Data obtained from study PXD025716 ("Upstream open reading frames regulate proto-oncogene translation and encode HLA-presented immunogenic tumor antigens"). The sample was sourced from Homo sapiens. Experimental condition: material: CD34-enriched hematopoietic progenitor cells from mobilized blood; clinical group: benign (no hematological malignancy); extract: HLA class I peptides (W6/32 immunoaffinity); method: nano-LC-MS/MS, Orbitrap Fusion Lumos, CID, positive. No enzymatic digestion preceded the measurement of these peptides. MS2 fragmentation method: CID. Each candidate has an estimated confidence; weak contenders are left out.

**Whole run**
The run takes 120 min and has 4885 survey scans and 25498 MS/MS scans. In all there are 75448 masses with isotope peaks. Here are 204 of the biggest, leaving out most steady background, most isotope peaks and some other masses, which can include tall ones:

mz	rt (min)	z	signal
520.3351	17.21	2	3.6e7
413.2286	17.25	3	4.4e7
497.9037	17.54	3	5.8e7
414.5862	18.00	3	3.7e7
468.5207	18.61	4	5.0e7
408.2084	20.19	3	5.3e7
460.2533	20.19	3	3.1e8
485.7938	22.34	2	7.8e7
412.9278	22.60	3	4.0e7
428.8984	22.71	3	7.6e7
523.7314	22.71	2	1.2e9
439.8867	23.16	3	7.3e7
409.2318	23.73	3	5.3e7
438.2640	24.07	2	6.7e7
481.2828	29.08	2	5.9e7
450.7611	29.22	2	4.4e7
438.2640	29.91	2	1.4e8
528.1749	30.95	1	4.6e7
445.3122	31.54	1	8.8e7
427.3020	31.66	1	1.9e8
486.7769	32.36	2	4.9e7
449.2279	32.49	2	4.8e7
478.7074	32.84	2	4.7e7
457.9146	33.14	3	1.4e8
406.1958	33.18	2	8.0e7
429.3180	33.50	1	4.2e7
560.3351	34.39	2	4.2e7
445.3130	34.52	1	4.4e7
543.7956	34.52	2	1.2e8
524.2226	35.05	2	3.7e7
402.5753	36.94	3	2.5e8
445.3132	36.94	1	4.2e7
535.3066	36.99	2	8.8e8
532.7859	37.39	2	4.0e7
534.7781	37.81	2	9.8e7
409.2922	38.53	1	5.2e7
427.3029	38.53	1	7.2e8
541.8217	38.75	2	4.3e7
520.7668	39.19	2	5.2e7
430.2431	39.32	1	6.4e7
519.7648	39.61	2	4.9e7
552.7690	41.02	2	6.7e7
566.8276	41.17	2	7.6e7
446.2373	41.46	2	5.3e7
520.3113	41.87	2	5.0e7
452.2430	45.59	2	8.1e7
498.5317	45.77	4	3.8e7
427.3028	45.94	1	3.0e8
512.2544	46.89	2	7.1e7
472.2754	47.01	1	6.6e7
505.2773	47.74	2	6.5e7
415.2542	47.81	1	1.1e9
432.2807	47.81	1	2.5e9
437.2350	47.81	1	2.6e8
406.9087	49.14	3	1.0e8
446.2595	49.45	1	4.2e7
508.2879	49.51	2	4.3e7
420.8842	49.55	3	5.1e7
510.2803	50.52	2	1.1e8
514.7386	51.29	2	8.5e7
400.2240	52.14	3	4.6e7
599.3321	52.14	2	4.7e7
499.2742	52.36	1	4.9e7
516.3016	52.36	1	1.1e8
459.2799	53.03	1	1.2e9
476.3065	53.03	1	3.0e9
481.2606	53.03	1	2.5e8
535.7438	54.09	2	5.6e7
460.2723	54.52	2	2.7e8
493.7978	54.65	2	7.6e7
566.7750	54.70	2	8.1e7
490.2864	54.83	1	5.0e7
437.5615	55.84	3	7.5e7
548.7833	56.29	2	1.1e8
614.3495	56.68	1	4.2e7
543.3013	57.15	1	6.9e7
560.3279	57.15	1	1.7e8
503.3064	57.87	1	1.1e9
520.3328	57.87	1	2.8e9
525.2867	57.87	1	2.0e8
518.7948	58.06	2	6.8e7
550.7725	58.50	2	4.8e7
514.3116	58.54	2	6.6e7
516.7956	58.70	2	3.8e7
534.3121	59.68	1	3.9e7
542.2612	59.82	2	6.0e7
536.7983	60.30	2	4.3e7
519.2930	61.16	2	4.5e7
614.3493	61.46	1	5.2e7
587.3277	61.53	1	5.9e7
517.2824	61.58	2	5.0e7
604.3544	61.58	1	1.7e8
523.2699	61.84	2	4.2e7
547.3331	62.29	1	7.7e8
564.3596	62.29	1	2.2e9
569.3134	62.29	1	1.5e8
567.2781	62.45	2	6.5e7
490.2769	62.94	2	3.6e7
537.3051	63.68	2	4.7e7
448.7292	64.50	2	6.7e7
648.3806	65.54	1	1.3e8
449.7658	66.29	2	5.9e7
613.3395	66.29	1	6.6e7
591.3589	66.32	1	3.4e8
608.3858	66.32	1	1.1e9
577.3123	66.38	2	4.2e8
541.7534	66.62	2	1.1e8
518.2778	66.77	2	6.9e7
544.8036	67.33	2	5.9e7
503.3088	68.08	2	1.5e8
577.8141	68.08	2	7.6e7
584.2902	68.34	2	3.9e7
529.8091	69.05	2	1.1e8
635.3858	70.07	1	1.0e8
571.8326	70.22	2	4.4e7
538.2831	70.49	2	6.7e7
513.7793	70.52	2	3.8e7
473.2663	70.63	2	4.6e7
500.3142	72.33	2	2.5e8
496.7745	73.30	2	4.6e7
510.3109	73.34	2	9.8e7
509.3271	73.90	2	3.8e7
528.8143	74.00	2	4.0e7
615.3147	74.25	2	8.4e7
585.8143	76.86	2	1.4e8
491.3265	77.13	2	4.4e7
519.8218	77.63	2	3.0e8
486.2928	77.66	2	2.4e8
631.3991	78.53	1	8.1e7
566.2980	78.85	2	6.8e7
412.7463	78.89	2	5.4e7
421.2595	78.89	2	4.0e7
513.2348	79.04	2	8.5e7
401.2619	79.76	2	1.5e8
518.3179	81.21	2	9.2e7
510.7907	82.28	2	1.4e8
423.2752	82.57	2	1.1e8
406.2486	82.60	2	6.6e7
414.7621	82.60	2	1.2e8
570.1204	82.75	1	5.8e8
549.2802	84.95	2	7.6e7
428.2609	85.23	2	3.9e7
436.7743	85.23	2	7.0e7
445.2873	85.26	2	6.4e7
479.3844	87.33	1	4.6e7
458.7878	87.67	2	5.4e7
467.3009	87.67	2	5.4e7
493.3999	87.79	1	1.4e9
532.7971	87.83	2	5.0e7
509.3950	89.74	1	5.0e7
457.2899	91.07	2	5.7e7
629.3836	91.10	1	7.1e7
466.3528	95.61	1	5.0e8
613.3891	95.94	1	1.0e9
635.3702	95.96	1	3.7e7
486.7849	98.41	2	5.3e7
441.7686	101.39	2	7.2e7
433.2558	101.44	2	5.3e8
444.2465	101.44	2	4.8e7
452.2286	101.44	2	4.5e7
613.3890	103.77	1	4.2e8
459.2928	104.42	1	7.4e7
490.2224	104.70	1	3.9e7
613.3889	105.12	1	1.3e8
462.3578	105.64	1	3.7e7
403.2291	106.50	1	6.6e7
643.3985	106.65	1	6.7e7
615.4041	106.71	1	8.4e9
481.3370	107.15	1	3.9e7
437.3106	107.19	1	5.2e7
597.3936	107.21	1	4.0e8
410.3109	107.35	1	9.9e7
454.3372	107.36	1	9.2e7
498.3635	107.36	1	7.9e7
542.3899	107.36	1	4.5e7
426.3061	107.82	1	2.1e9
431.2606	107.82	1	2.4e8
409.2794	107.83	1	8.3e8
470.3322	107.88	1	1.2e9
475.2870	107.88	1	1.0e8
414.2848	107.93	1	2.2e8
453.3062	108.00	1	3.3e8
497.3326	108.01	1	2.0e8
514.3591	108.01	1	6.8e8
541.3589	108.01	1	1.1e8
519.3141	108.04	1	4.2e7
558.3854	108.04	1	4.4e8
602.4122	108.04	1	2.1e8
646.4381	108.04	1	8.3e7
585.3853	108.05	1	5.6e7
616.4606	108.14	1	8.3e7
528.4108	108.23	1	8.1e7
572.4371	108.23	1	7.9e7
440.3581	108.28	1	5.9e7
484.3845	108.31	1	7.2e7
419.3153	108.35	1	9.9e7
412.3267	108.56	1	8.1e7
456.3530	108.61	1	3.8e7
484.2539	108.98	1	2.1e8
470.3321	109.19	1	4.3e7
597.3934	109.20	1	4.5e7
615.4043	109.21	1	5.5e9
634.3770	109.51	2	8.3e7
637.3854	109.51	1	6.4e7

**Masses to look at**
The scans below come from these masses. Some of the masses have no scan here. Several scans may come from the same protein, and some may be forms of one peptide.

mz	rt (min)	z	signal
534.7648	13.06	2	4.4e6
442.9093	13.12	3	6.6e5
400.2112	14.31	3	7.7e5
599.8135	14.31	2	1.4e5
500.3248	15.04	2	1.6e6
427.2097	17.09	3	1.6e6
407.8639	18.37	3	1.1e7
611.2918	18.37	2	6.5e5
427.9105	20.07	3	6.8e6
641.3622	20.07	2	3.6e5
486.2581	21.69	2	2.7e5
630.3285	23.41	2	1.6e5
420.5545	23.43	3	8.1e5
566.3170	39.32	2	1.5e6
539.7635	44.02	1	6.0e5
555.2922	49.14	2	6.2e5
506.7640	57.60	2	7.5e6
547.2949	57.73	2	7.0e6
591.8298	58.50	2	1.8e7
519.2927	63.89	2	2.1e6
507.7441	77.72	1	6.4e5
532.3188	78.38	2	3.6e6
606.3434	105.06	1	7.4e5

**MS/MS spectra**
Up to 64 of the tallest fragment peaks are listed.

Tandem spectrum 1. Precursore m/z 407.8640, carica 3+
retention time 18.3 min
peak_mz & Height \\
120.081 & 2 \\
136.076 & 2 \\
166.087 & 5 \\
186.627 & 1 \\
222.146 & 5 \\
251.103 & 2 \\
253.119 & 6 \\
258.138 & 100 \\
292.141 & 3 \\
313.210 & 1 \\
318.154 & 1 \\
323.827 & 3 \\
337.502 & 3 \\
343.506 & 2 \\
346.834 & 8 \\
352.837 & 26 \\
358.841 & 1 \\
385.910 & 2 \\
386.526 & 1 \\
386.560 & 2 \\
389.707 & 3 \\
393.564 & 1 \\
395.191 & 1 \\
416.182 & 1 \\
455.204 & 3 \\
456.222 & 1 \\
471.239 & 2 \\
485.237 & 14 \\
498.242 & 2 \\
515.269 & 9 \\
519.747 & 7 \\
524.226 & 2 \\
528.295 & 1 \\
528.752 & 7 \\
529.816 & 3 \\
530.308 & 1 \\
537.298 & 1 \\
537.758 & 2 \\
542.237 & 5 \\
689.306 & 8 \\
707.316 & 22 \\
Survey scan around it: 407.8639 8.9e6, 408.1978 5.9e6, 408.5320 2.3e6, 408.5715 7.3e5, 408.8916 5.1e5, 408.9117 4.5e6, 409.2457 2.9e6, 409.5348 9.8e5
Interpreted peaks: 120.08 [immonium F]; 136.08 [immonium Y]; 166.09 [y1]; 251.10 [int(YS)]; 253.12 [y2]; 258.14 [b4^2+]; 292.14 [int(PGH)]; 313.21 [b2]; 395.19 [b7-NH3^2+]; 416.18 [y3]; 455.20 [int(PGHY)]; 456.22 [int(RSDP)]; 485.24 [b8^2+]; 498.24 [b4-NH3]; 515.27 [b4]; 519.75 [b9-H2O^2+]; 528.75 [b9^2+]; 542.24 [int(PGHYS)]; 689.31 [y6-H2O]; 707.32 [y6]
Proposed peptides: {"RRSDPGHYSF": "confident"}

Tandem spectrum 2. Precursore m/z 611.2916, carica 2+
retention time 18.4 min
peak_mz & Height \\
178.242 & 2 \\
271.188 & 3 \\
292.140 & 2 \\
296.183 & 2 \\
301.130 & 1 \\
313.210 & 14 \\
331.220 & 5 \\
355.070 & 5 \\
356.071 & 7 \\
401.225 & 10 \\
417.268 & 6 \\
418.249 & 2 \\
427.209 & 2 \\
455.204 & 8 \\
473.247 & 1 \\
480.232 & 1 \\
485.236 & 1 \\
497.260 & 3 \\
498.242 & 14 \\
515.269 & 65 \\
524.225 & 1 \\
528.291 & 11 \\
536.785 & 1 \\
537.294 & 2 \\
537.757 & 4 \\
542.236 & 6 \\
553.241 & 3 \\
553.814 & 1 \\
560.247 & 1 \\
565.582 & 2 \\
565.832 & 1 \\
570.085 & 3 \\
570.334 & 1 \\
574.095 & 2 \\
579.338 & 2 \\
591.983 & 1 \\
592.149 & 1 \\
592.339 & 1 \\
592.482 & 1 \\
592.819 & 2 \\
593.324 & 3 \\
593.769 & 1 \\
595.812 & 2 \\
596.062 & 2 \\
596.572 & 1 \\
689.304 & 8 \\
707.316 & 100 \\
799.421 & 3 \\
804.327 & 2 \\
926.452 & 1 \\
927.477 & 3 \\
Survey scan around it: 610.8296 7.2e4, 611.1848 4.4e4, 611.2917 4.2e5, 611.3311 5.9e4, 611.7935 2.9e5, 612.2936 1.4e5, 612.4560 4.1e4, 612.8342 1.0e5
Same neutral mass as scan 1, at another charge and at about the same time. The peaks in common include scan 1's b2, b4, b8^2+ and y6.
Interpreted peaks: 292.14 [int(PGH)]; 296.18 [b2-NH3]; 301.13 [int(HY)]; 313.21 [b2]; 455.20 [int(PGHY)]; 485.24 [b8^2+]; 497.26 [b4-H2O]; 498.24 [b4-NH3]; 515.27 [b4]; 542.24 [int(PGHYS)]; 553.24 [y4]; 689.30 [y6-H2O]; 707.32 [y6]; 804.33 [y7-H2O]
Proposed peptides: {"RRSDPGHYSF": "probable"}

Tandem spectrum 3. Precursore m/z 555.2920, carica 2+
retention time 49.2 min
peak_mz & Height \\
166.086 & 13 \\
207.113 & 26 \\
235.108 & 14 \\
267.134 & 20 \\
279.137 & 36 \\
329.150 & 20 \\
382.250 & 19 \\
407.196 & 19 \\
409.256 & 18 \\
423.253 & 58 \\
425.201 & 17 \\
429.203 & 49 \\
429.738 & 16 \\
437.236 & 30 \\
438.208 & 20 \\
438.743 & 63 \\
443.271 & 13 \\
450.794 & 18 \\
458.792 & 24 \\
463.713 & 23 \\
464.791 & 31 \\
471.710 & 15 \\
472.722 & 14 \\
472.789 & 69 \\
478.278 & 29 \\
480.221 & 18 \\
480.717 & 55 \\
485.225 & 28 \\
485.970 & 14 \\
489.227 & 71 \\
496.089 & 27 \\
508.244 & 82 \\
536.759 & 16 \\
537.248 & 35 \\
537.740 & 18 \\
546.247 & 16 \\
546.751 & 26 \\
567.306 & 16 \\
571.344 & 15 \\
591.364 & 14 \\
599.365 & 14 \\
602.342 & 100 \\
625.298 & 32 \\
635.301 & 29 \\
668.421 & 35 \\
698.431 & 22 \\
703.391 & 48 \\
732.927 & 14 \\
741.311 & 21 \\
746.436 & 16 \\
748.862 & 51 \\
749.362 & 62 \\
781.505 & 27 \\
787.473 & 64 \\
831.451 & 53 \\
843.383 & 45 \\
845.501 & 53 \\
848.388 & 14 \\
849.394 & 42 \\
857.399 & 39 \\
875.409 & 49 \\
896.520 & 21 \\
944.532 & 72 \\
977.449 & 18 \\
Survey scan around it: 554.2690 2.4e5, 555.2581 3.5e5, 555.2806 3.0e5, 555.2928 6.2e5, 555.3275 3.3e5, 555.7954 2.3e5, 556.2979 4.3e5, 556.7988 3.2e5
Interpreted peaks: 279.14 [y2]; 407.20 [y3]; 508.24 [y4]; 602.34 [b5]; 703.39 [b6]; 831.45 [b7]; 944.53 [b8]
Proposed peptides: {"GRQFLTQLM(ox)": "confident"}

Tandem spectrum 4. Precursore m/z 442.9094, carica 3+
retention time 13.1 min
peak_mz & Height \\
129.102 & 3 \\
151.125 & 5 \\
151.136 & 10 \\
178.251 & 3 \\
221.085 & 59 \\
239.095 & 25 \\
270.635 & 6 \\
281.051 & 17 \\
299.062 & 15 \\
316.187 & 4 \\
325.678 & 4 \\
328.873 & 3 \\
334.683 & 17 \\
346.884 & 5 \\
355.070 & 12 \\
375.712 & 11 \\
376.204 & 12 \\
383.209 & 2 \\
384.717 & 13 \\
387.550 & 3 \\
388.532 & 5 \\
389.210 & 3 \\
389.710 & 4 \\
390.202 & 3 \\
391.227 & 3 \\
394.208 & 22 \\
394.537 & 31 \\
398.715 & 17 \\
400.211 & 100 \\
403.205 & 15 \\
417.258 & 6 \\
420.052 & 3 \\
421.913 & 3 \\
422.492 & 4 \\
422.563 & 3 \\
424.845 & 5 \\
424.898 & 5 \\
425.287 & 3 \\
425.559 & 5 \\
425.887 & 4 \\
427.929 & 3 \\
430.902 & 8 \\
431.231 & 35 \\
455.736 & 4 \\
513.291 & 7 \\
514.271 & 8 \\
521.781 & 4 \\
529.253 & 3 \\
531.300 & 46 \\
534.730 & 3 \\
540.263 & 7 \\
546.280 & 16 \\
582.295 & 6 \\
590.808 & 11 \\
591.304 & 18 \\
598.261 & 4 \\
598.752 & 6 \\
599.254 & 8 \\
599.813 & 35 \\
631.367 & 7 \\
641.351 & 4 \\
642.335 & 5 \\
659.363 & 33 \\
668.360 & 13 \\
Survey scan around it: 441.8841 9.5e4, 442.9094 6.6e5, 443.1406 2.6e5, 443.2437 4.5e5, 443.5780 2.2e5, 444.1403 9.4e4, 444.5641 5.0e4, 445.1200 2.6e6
Interpreted peaks: 129.10 [y1-H2O]; 334.68 [y5^2+]; 389.71 [b6-H2O^2+]; 390.20 [b6-NH3^2+]; 391.23 [y6^2+]; 398.72 [b6^2+]; 417.26 [y3]; 455.74 [b7^2+]; 513.29 [y4-H2O]; 514.27 [y4-NH3]; 521.78 [y8^2+]; 529.25 [b4-NH3]; 531.30 [y4]; 546.28 [b4]; 582.30 [b9-NH3^2+]; 590.81 [b9^2+]; 631.37 [a5]; 641.35 [b5-H2O]; 642.34 [b5-NH3]; 659.36 [b5]; 668.36 [y5]
Proposed peptides: {"QRFNIHNNRK": "confident"}

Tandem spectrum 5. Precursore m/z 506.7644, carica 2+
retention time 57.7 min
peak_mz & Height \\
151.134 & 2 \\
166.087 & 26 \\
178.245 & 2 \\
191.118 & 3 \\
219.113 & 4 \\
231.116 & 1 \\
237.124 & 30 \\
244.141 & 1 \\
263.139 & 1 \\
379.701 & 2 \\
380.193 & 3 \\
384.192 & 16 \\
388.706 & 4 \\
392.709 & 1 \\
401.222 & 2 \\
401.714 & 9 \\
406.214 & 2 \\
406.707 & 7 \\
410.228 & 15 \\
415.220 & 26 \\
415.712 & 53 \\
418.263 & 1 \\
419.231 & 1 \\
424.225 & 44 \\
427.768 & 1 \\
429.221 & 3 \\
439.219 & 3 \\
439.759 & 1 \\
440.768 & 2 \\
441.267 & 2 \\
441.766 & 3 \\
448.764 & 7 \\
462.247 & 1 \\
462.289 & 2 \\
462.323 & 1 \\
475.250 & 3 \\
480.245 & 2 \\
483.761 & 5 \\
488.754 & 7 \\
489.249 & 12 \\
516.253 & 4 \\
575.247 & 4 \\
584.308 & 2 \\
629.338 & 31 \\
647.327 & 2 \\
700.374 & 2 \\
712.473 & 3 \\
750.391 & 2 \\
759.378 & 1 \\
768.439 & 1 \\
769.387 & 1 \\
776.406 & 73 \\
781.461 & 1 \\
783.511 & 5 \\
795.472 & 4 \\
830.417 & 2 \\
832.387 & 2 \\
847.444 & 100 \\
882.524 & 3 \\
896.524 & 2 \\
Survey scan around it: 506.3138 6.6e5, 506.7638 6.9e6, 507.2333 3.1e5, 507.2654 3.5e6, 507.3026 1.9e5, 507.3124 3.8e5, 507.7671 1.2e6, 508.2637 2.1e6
Interpreted peaks: 166.09 [y1]; 219.11 [y2-H2O]; 237.12 [y2]; 244.14 [b2]; 379.70 [b7-H2O^2+]; 380.19 [b7-NH3^2+]; 384.19 [y3]; 388.71 [b7^2+]; 415.22 [b8-H2O^2+]; 415.71 [b8-NH3^2+]; 419.23 [int(SLFA)]; 424.23 [b8^2+]; 429.22 [b4]; 516.25 [b5]; 584.31 [y5]; 629.34 [b6]; 759.38 [b7-NH3]; 769.39 [y7]; 776.41 [b7]; 830.42 [b8-NH3]; 847.44 [b8]
Proposed peptides: {"SRANSLFAF": "confident"}

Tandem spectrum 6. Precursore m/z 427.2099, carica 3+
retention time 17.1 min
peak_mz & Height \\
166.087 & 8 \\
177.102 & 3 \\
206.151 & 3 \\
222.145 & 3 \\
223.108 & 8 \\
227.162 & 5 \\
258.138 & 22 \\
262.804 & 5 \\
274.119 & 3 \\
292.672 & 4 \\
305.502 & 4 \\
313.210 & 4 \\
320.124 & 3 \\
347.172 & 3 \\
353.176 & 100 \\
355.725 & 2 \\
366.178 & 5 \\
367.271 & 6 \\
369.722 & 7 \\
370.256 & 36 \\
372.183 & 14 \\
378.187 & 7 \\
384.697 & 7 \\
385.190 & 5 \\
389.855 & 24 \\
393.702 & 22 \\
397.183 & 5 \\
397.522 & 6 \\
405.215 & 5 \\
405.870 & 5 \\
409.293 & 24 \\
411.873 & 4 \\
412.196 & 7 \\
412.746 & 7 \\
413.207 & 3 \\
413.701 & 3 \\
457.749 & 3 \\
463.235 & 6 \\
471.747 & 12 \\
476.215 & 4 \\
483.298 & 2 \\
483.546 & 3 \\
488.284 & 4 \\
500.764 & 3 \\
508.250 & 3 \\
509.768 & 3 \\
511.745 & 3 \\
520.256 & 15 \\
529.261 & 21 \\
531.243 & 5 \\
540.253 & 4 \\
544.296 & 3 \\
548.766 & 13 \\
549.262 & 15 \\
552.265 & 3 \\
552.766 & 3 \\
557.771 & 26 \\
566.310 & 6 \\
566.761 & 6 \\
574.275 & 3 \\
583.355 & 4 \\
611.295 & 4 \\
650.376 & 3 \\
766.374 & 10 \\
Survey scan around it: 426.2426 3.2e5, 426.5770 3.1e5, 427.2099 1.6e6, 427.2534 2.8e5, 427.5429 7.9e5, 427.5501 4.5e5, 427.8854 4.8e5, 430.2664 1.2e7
Interpreted peaks: 166.09 [y1]; 223.11 [y2]; 292.67 [b4^2+]; 313.21 [b2]; 320.12 [y3-H2O]; 384.70 [b6-H2O^2+]; 385.19 [b6-NH3^2+]; 393.70 [b6^2+]; 413.21 [b7-H2O^2+]; 413.70 [b7-NH3^2+]; 463.24 [b8-NH3^2+]; 471.75 [b8^2+]; 476.22 [y5-H2O]; 520.26 [b9-H2O^2+]; 529.26 [b9^2+]; 548.77 [b10-H2O^2+]; 549.26 [b10-NH3^2+]; 557.77 [b10^2+]
Proposed peptides: {"RRRDSDGVDGF": "confident"}

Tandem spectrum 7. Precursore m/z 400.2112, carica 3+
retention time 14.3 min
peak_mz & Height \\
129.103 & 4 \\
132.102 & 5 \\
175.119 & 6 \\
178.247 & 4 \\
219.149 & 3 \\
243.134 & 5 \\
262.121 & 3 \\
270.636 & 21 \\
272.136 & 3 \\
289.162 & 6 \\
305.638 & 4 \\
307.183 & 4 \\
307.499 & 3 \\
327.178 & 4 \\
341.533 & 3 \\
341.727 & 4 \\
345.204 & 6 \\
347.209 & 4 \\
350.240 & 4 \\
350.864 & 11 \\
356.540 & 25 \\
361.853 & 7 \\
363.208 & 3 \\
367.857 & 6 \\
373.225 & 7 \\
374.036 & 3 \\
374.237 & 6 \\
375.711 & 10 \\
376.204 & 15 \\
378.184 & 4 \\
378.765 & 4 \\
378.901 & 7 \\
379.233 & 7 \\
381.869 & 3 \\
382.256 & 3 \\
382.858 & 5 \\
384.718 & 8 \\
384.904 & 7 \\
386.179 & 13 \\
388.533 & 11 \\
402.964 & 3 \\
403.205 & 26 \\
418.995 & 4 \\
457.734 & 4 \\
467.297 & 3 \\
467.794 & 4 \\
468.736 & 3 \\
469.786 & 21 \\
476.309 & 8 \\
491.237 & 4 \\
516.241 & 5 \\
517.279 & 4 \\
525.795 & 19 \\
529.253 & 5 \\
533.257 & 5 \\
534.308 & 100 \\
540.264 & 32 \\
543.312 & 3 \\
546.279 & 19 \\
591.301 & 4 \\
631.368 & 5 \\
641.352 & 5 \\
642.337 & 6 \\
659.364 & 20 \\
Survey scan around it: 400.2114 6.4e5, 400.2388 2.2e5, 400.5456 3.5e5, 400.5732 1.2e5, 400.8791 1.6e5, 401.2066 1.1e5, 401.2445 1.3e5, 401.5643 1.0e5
Relative to scan 4, this peptide measures about 128.09 Da lighter. The peaks in common include scan 4's b4 and b5. Moved by the same mass, divided by the ion's charge: scan 4's y3 to 289.16 (y2 here), y4 to 403.21 (y3 here), y5 to 540.26 (y4 here), y5^2+ to 270.64 (y4^2+ here), y6^2+ to 327.18 (y5^2+ here).
Interpreted peaks: 175.12 [y1]; 262.12 [y4-NH3^2+]; 270.64 [y4^2+]; 272.14 [y2-NH3]; 289.16 [y2]; 327.18 [y5^2+]; 386.18 [y3-NH3]; 403.21 [y3]; 457.73 [y7^2+]; 529.25 [b4-NH3]; 540.26 [y4]; 546.28 [b4]; 631.37 [a5]; 641.35 [b5-H2O]; 642.34 [b5-NH3]; 659.36 [b5]
Proposed peptides: {"QRFNIHNNR": "confident"}

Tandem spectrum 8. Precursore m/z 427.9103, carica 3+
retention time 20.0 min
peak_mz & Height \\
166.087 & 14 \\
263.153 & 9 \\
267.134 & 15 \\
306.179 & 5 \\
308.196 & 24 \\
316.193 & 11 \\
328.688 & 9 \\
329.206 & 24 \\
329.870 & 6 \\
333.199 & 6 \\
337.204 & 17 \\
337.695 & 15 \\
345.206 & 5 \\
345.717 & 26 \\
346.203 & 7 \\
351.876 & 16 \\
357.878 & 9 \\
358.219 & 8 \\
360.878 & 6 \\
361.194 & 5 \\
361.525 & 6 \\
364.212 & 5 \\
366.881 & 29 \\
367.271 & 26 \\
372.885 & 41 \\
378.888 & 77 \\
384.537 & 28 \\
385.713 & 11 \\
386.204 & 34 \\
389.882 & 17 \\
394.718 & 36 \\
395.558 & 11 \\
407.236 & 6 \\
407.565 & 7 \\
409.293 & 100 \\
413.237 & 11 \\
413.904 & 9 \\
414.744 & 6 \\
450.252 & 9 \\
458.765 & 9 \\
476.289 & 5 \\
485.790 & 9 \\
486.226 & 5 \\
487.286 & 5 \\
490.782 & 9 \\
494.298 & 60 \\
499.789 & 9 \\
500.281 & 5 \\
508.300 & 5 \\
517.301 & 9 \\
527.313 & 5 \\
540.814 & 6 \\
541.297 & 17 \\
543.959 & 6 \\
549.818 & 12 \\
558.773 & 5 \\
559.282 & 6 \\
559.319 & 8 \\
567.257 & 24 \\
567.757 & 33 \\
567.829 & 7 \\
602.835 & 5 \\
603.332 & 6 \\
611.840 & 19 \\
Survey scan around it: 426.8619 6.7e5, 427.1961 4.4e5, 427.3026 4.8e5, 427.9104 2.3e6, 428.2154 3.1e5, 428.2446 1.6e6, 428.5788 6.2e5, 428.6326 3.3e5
Interpreted peaks: 166.09 [y1]; 267.13 [y2]; 328.69 [b5-NH3^2+]; 337.20 [b5^2+]; 385.71 [b6-H2O^2+]; 386.20 [b6-NH3^2+]; 394.72 [b6^2+]; 450.25 [b7-NH3^2+]; 458.77 [b7^2+]; 476.29 [y4-H2O]; 494.30 [y4]; 499.79 [b8-NH3^2+]; 508.30 [b8^2+]; 517.30 [b4]; 549.82 [b9-H2O^2+]
Proposed peptides: {"RRFGRDKVTF": "confident"}

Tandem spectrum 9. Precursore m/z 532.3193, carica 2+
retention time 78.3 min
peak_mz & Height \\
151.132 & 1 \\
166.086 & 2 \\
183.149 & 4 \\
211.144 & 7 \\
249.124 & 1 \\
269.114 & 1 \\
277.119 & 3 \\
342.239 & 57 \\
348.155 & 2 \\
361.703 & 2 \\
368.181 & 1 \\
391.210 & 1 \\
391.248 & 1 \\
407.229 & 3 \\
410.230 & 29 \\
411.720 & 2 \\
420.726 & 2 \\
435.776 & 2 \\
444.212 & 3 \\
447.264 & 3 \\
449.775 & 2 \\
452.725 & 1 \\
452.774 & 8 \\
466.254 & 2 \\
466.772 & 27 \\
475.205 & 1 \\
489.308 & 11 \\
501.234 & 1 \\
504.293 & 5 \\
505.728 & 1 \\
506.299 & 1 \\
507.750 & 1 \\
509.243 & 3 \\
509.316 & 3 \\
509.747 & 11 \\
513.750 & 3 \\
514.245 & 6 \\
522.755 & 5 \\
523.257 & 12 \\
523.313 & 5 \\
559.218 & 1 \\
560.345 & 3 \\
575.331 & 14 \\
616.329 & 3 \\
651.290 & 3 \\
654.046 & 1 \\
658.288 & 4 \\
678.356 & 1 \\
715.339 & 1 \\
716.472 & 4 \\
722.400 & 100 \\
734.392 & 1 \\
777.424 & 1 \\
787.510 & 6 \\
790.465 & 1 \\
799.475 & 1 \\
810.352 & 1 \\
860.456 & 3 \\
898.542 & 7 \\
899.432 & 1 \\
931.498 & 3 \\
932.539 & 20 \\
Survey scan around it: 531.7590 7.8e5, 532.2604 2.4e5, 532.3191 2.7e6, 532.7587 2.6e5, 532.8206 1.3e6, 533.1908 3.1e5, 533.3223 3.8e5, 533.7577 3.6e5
Interpreted peaks: 183.15 [int(PL-CO)]; 211.14 [int(PL)]; 342.24 [y3]; 361.70 [b6^2+]; 391.21 [b3]; 410.23 [b7^2+]; 466.77 [b8^2+]; 489.31 [y4]; 504.29 [b4]; 523.31 [precursor-H2O^2+]; 560.35 [y5]; 575.33 [b5]; 722.40 [b6]; 932.54 [b8]
Proposed peptides: {"RYAIAFPLI": "confident"}
Further peaks fit a co-eluting peptide: FEAPIKLVF (2+, m/z 532.31): 166.09 [y1]; 277.12 [b2]; 348.16 [b3]; 716.47 [y6]; 787.51 [y7]; 799.48 [b7]; 898.54 [b8]

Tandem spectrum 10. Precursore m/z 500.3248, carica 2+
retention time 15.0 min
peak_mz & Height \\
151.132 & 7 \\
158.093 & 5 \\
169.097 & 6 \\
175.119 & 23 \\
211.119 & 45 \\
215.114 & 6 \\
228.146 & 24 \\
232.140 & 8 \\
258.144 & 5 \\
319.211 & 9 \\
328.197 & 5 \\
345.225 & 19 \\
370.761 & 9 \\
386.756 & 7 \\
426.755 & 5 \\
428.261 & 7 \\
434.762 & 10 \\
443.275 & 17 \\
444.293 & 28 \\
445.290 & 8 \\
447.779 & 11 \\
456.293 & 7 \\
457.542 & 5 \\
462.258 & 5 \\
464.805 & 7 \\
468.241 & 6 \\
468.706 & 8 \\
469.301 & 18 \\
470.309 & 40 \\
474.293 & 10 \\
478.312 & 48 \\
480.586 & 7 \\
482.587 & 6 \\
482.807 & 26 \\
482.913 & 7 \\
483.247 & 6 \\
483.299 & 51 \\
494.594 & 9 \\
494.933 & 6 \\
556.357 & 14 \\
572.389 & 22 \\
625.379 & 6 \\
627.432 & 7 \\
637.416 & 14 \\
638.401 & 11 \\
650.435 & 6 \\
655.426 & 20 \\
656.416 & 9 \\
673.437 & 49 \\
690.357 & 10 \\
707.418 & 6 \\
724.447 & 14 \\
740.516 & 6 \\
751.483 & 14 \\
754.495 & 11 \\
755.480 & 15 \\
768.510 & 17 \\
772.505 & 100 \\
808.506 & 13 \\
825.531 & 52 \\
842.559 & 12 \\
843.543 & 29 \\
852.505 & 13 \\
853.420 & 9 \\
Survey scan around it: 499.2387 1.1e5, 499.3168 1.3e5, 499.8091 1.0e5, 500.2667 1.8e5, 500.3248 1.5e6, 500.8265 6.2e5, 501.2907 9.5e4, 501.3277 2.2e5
Interpreted peaks: 158.09 [y1-NH3]; 175.12 [y1]; 211.12 [b2-NH3]; 215.11 [y2-NH3]; 228.15 [b2]; 232.14 [y2]; 319.21 [b6-H2O^2+]; 328.20 [y3-NH3]; 345.23 [y3]; 386.76 [y7^2+]; 428.26 [b4]; 444.29 [y4]; 456.29 [y8-NH3^2+]; 464.81 [y8^2+]; 556.36 [b5]; 572.39 [y5]; 627.43 [a6]; 637.42 [b6-H2O]; 638.40 [b6-NH3]; 655.43 [b6]; 673.44 [y6]; 740.52 [a7]; 751.48 [b7-NH3]; 754.50 [y7-H2O]; 755.48 [y7-NH3]; 768.51 [b7]; 772.51 [y7]; 808.51 [b8-NH3]; 825.53 [b8]
Proposed peptides: {"ARVTKVLGR": "confident"}

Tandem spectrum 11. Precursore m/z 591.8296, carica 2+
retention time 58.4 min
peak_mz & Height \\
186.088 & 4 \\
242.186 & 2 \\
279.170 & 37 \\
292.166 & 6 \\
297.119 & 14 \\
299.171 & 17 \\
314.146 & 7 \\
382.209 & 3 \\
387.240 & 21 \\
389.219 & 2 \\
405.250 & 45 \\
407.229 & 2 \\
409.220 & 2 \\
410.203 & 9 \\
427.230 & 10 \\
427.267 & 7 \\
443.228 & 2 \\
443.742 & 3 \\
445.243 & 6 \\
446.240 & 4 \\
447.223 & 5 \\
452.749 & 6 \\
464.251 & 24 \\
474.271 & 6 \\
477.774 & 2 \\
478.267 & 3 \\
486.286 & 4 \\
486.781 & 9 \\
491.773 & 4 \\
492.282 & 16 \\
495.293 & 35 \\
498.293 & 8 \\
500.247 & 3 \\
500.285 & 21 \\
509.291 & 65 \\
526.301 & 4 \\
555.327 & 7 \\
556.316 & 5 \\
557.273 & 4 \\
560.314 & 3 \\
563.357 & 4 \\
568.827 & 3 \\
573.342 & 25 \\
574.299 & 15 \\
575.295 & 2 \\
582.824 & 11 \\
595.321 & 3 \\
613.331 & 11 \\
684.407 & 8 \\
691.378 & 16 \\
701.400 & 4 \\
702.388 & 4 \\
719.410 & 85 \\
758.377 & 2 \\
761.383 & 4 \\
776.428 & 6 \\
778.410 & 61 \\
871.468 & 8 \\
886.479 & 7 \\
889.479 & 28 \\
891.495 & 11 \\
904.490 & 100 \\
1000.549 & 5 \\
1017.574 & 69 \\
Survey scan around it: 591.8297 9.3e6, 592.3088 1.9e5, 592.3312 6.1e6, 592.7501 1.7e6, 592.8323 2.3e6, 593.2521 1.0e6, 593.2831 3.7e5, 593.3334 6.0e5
Interpreted peaks: 186.09 [int(QG)]; 279.17 [y2]; 292.17 [b2]; 299.17 [int(GQL)]; 314.15 [int(QGQ)]; 387.24 [b3-H2O]; 389.22 [y3-H2O]; 405.25 [b3]; 407.23 [y3]; 427.23 [int(QGQL)]; 443.74 [b8-H2O^2+]; 446.24 [y4-H2O]; 447.22 [y4-NH3]; 452.75 [b8^2+]; 464.25 [y4]; 474.27 [b4-H2O]; 492.28 [b4]; 500.29 [b9-H2O^2+]; 509.29 [b9^2+]; 573.34 [b5-H2O]; 582.82 [precursor-H2O^2+]; 691.38 [y6]; 701.40 [b6-H2O]; 702.39 [b6-NH3]; 719.41 [b6]; 761.38 [y7-NH3]; 776.43 [b7]; 778.41 [y7]; 886.48 [b8-H2O]; 891.50 [y8]; 904.49 [b8]; 1000.55 [b9-NH3]; 1017.57 [b9]
Proposed peptides: {"KYLSVQGQLF": "confident"}

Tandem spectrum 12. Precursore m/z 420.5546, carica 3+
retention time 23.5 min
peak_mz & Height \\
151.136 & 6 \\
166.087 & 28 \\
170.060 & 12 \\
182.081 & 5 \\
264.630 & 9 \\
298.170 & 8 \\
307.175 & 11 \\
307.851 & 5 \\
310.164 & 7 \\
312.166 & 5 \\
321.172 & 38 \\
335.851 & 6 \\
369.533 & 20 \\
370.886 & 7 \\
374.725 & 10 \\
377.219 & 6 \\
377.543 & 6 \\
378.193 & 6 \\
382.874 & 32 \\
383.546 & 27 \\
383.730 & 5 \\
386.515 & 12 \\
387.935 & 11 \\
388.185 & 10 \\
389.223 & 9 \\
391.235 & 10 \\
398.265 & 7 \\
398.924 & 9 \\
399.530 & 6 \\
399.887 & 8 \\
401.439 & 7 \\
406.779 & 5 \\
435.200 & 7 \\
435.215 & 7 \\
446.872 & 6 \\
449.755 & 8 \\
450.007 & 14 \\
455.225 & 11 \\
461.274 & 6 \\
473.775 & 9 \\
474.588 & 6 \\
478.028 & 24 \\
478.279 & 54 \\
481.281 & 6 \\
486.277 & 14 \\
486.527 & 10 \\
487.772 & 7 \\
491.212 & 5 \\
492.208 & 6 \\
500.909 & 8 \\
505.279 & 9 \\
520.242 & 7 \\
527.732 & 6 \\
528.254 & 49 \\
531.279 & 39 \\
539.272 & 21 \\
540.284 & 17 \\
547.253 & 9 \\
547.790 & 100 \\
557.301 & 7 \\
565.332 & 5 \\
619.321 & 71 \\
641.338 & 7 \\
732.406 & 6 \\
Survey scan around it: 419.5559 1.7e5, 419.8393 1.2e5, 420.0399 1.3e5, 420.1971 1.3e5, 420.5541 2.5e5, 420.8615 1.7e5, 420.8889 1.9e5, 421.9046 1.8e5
Interpreted peaks: 166.09 [y1]; 264.63 [b4^2+]; 310.16 [y5^2+]; 312.17 [b5-H2O^2+]; 321.17 [b5^2+]; 378.19 [b6^2+]; 391.24 [y3]; 435.22 [b7^2+]; 505.28 [y4]; 528.25 [b4]; 539.27 [b9-NH3^2+]; 547.79 [b9^2+]; 619.32 [y5]; 641.34 [b5]; 732.41 [y6]
Proposed peptides: {"RQNEINNPKF": "confident"}

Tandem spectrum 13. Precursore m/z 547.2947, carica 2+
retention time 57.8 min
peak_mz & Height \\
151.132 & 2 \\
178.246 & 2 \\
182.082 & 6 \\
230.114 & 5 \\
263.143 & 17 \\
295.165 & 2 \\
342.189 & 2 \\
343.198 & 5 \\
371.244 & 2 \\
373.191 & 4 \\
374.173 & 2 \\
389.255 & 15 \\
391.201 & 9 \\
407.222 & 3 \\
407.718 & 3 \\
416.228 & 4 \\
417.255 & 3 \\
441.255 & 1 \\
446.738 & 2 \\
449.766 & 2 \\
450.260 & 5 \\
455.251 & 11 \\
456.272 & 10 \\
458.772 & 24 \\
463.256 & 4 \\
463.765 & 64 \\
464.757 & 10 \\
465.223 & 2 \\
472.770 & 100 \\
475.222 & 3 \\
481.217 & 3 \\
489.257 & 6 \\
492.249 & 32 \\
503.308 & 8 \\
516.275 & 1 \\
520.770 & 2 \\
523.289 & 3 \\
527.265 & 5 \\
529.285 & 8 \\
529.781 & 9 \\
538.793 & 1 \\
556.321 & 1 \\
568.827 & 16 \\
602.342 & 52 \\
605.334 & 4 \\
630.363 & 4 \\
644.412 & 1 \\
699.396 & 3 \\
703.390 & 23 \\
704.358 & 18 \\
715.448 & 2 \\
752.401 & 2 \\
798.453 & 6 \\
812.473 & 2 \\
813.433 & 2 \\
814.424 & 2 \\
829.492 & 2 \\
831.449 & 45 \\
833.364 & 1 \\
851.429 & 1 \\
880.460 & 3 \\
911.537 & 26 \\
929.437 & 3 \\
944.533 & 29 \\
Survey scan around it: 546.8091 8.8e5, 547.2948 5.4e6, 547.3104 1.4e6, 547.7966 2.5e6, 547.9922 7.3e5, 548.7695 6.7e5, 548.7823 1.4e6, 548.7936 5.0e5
Relative to scan 3, this peptide measures about 15.99 Da lighter. Recurring here: scan 3's b5, b6, b7 and b8. Shifted by that mass: that scan's y2 to 263.14, y3 to 391.20, y4 to 492.25.
Interpreted peaks: 230.11 [int(TQ)]; 263.14 [y2]; 342.19 [b3]; 343.20 [int(LTQ)]; 373.19 [y3-H2O]; 374.17 [y3-NH3]; 391.20 [y3]; 407.22 [b7-H2O^2+]; 407.72 [b7-NH3^2+]; 416.23 [b7^2+]; 463.77 [b8-H2O^2+]; 472.77 [b8^2+]; 475.22 [y4-NH3]; 489.26 [b4]; 492.25 [y4]; 602.34 [b5]; 605.33 [y5]; 703.39 [b6]; 752.40 [y6]; 813.43 [b7-H2O]; 814.42 [b7-NH3]; 831.45 [b7]; 880.46 [y7]; 944.53 [b8]
Proposed peptides: {"GRQFLTQLM": "confident"}

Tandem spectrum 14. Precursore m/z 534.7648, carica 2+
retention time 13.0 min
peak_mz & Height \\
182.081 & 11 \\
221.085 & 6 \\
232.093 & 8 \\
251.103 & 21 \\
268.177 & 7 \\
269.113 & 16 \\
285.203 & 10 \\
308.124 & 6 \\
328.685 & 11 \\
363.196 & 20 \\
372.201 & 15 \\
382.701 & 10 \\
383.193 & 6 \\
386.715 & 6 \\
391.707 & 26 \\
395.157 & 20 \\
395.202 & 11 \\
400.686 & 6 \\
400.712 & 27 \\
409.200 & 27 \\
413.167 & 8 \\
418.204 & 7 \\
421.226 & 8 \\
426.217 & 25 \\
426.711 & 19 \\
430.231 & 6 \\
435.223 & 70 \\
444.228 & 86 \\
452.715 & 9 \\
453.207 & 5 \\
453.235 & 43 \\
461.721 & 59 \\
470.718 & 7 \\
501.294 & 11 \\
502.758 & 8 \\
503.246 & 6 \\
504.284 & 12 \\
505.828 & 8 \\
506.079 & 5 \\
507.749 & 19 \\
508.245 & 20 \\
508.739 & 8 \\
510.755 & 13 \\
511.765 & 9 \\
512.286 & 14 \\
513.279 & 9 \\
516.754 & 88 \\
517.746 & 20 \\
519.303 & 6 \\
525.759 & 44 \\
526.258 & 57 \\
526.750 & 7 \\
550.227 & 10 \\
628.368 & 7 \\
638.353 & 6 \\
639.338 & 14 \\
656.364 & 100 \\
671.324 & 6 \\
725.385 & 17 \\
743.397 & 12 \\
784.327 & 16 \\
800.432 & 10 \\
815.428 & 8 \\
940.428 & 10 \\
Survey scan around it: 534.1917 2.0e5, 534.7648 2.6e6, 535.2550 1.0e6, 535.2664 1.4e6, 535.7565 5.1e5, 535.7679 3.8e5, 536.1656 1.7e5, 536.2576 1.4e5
Interpreted peaks: 182.08 [y1]; 232.09 [int(SGS)]; 251.10 [y2-H2O]; 268.18 [b2-NH3]; 269.11 [y2]; 285.20 [b2]; 308.12 [y3-H2O]; 328.69 [b5^2+]; 363.20 [b6-H2O^2+]; 372.20 [b6^2+]; 391.71 [b7-H2O^2+]; 395.16 [y4-H2O]; 400.71 [b7^2+]; 413.17 [y4]; 435.22 [b8-H2O^2+]; 444.23 [b8^2+]; 470.72 [y8^2+]; 501.29 [b4-H2O]; 519.30 [b4]; 525.76 [precursor-H2O^2+]; 526.26 [precursor-H2O^2+ iso1]; 550.23 [y5]; 628.37 [a5]; 638.35 [b5-H2O]; 639.34 [b5-NH3]; 656.36 [b5]; 725.39 [b6-H2O]; 743.40 [b6]; 784.33 [y7]; 940.43 [y8]
Proposed peptides: {"KRFSHSGSY": "confident"}

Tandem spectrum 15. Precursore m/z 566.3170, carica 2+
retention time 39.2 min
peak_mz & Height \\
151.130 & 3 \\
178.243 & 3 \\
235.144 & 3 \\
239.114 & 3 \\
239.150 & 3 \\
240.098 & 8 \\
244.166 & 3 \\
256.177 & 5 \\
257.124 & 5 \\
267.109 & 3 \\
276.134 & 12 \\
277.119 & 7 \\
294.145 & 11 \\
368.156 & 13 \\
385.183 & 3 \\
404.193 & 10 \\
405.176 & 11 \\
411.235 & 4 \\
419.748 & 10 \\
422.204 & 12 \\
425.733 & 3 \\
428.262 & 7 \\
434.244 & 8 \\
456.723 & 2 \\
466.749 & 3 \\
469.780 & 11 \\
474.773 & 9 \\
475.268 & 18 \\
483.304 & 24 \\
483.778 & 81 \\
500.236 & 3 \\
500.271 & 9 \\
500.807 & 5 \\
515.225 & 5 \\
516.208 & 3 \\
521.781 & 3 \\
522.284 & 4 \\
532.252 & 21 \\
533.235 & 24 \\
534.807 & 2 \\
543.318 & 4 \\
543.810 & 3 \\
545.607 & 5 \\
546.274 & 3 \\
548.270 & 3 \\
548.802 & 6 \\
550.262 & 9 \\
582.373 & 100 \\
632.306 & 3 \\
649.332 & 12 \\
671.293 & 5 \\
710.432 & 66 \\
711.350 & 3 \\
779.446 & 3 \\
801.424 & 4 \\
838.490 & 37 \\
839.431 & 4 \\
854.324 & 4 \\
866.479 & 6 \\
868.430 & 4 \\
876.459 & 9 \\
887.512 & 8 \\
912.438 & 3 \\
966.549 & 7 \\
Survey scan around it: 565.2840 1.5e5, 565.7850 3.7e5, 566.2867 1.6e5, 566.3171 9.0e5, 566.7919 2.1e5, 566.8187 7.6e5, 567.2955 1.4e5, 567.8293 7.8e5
Interpreted peaks: 239.15 [b2-NH3]; 256.18 [b2]; 257.12 [int(QQ)]; 276.13 [y2-H2O]; 277.12 [y2-NH3]; 294.15 [y2]; 385.18 [int(QQQ)]; 404.19 [y3-H2O]; 405.18 [y3-NH3]; 411.24 [b7-NH3^2+]; 419.75 [b7^2+]; 422.20 [y3]; 474.77 [b8-H2O^2+]; 475.27 [b8-NH3^2+]; 483.30 [b4]; 483.78 [b8^2+]; 532.25 [y4-H2O]; 533.24 [y4-NH3]; 550.26 [y4]; 582.37 [b5]; 632.31 [y5-NH3]; 649.33 [y5]; 710.43 [b6]; 838.49 [b7]; 876.46 [y7]; 966.55 [b8]
Proposed peptides: {"VRNIVQQQF": "confident"}

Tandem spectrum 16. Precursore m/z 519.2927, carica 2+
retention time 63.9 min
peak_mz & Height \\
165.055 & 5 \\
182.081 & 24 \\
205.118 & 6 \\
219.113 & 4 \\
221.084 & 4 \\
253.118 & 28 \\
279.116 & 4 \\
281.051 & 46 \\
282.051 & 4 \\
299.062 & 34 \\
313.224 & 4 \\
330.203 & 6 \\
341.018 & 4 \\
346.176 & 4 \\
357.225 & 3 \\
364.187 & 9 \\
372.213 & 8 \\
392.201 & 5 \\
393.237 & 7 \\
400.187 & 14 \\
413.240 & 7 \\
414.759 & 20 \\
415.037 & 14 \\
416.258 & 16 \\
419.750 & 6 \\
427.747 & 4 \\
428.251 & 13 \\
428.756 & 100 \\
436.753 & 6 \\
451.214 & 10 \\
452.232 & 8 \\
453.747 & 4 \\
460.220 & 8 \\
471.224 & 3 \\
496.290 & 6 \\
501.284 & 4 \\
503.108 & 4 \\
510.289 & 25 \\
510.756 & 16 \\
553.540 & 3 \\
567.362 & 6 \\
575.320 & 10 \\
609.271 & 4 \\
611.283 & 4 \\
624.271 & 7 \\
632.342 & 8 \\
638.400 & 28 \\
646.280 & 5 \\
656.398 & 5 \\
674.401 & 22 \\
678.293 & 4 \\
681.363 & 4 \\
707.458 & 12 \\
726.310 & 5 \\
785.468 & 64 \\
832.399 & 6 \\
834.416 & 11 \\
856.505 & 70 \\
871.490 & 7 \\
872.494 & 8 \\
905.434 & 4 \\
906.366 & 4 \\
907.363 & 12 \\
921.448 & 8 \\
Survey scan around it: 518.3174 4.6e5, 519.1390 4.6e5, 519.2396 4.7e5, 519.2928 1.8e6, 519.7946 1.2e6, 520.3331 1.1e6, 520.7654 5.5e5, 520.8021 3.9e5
Interpreted peaks: 182.08 [y1]; 219.11 [int(AF)]; 253.12 [y2]; 357.23 [b3]; 393.24 [b7^2+]; 400.19 [y3]; 419.75 [b8-H2O^2+]; 428.76 [b8^2+]; 471.22 [y4]; 510.29 [precursor-H2O^2+]; 567.36 [b5]; 638.40 [b6]; 681.36 [y6]; 785.47 [b7]; 856.51 [b8]
Proposed peptides: {"SRLPLAFAY": "confident"}

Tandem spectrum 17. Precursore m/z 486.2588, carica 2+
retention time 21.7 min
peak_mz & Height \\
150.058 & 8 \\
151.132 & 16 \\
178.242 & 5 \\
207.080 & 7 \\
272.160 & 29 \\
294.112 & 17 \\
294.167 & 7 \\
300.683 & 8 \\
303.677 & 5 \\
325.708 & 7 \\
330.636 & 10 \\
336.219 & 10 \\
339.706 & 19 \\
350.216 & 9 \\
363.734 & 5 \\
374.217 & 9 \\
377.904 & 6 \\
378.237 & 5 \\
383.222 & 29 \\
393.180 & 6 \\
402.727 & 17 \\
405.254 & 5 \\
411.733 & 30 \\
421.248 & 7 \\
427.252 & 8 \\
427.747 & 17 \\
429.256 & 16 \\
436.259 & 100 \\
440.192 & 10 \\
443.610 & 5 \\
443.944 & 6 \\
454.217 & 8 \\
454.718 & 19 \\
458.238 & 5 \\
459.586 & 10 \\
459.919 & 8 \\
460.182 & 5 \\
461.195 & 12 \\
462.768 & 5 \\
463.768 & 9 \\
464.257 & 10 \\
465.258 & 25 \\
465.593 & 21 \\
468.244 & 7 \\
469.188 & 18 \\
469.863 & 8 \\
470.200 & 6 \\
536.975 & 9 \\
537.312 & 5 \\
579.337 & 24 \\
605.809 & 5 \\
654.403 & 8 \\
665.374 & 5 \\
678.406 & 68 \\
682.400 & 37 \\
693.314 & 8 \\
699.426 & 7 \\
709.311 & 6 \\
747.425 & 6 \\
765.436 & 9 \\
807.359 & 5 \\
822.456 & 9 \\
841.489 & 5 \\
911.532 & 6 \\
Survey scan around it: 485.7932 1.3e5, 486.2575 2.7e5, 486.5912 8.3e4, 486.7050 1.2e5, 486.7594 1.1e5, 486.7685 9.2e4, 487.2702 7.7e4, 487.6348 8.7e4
Interpreted peaks: 150.06 [y1]; 207.08 [y2]; 294.11 [y3]; 294.17 [b2]; 339.71 [b6^2+]; 374.22 [b7-H2O^2+]; 383.22 [b7^2+]; 393.18 [y4]; 402.73 [b8-H2O^2+]; 411.73 [b8^2+]; 579.34 [b5]; 678.41 [b6]; 747.43 [b7-H2O]; 765.44 [b7]; 822.46 [b8]
Proposed peptides: {"HRTALVSGM": "confident"}

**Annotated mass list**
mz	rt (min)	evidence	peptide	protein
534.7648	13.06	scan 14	KRFSHSGSY	ZEB2 (or a close relative)
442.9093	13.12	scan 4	QRFNIHNNRK	ZFR
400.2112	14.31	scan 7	QRFNIHNNR	ZFR
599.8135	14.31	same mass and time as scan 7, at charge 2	QRFNIHNNR	ZFR
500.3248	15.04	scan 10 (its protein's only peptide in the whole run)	ARVTKVLGR	RPS28 (rests on one peptide)
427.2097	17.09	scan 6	RRRDSDGVDGF	ZFR
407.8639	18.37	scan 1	RRSDPGHYSF	PSMB8
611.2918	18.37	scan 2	RRSDPGHYSF	PSMB8
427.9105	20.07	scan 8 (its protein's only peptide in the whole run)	RRFGRDKVTF	DOK2 (rests on one peptide)
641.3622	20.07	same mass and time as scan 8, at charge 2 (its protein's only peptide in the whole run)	RRFGRDKVTF	DOK2 (rests on one peptide)
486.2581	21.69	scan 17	HRTALVSGM	TLR2
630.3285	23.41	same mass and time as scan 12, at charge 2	RQNEINNPKF	SF3A1
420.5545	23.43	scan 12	RQNEINNPKF	SF3A1
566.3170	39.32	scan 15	VRNIVQQQF	USP48
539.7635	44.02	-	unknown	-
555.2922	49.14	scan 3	GRQFLTQLM(ox)	SF3A1
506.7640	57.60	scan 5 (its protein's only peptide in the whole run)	SRANSLFAF	SPCS3 (rests on one peptide)
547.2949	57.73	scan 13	GRQFLTQLM	SF3A1
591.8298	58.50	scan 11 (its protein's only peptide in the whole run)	KYLSVQGQLF	MTCH1 (rests on one peptide)
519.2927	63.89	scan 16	SRLPLAFAY	CIT
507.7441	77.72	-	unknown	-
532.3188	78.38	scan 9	RYAIAFPLI	NCKAP1L
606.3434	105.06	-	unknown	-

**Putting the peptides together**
- Scans 3, 12 and 13: 2 peptides of Splicing factor 3A subunit 1 (SF3A1, Q15459). These scans cover residues 72-81 and 178-186 of its 793 residues.
- Scans 4, 6 and 7: 3 peptides of Zinc finger RNA-binding protein (ZFR, Q96KR1). These scans cover residues 1040-1060 of its 1074 residues.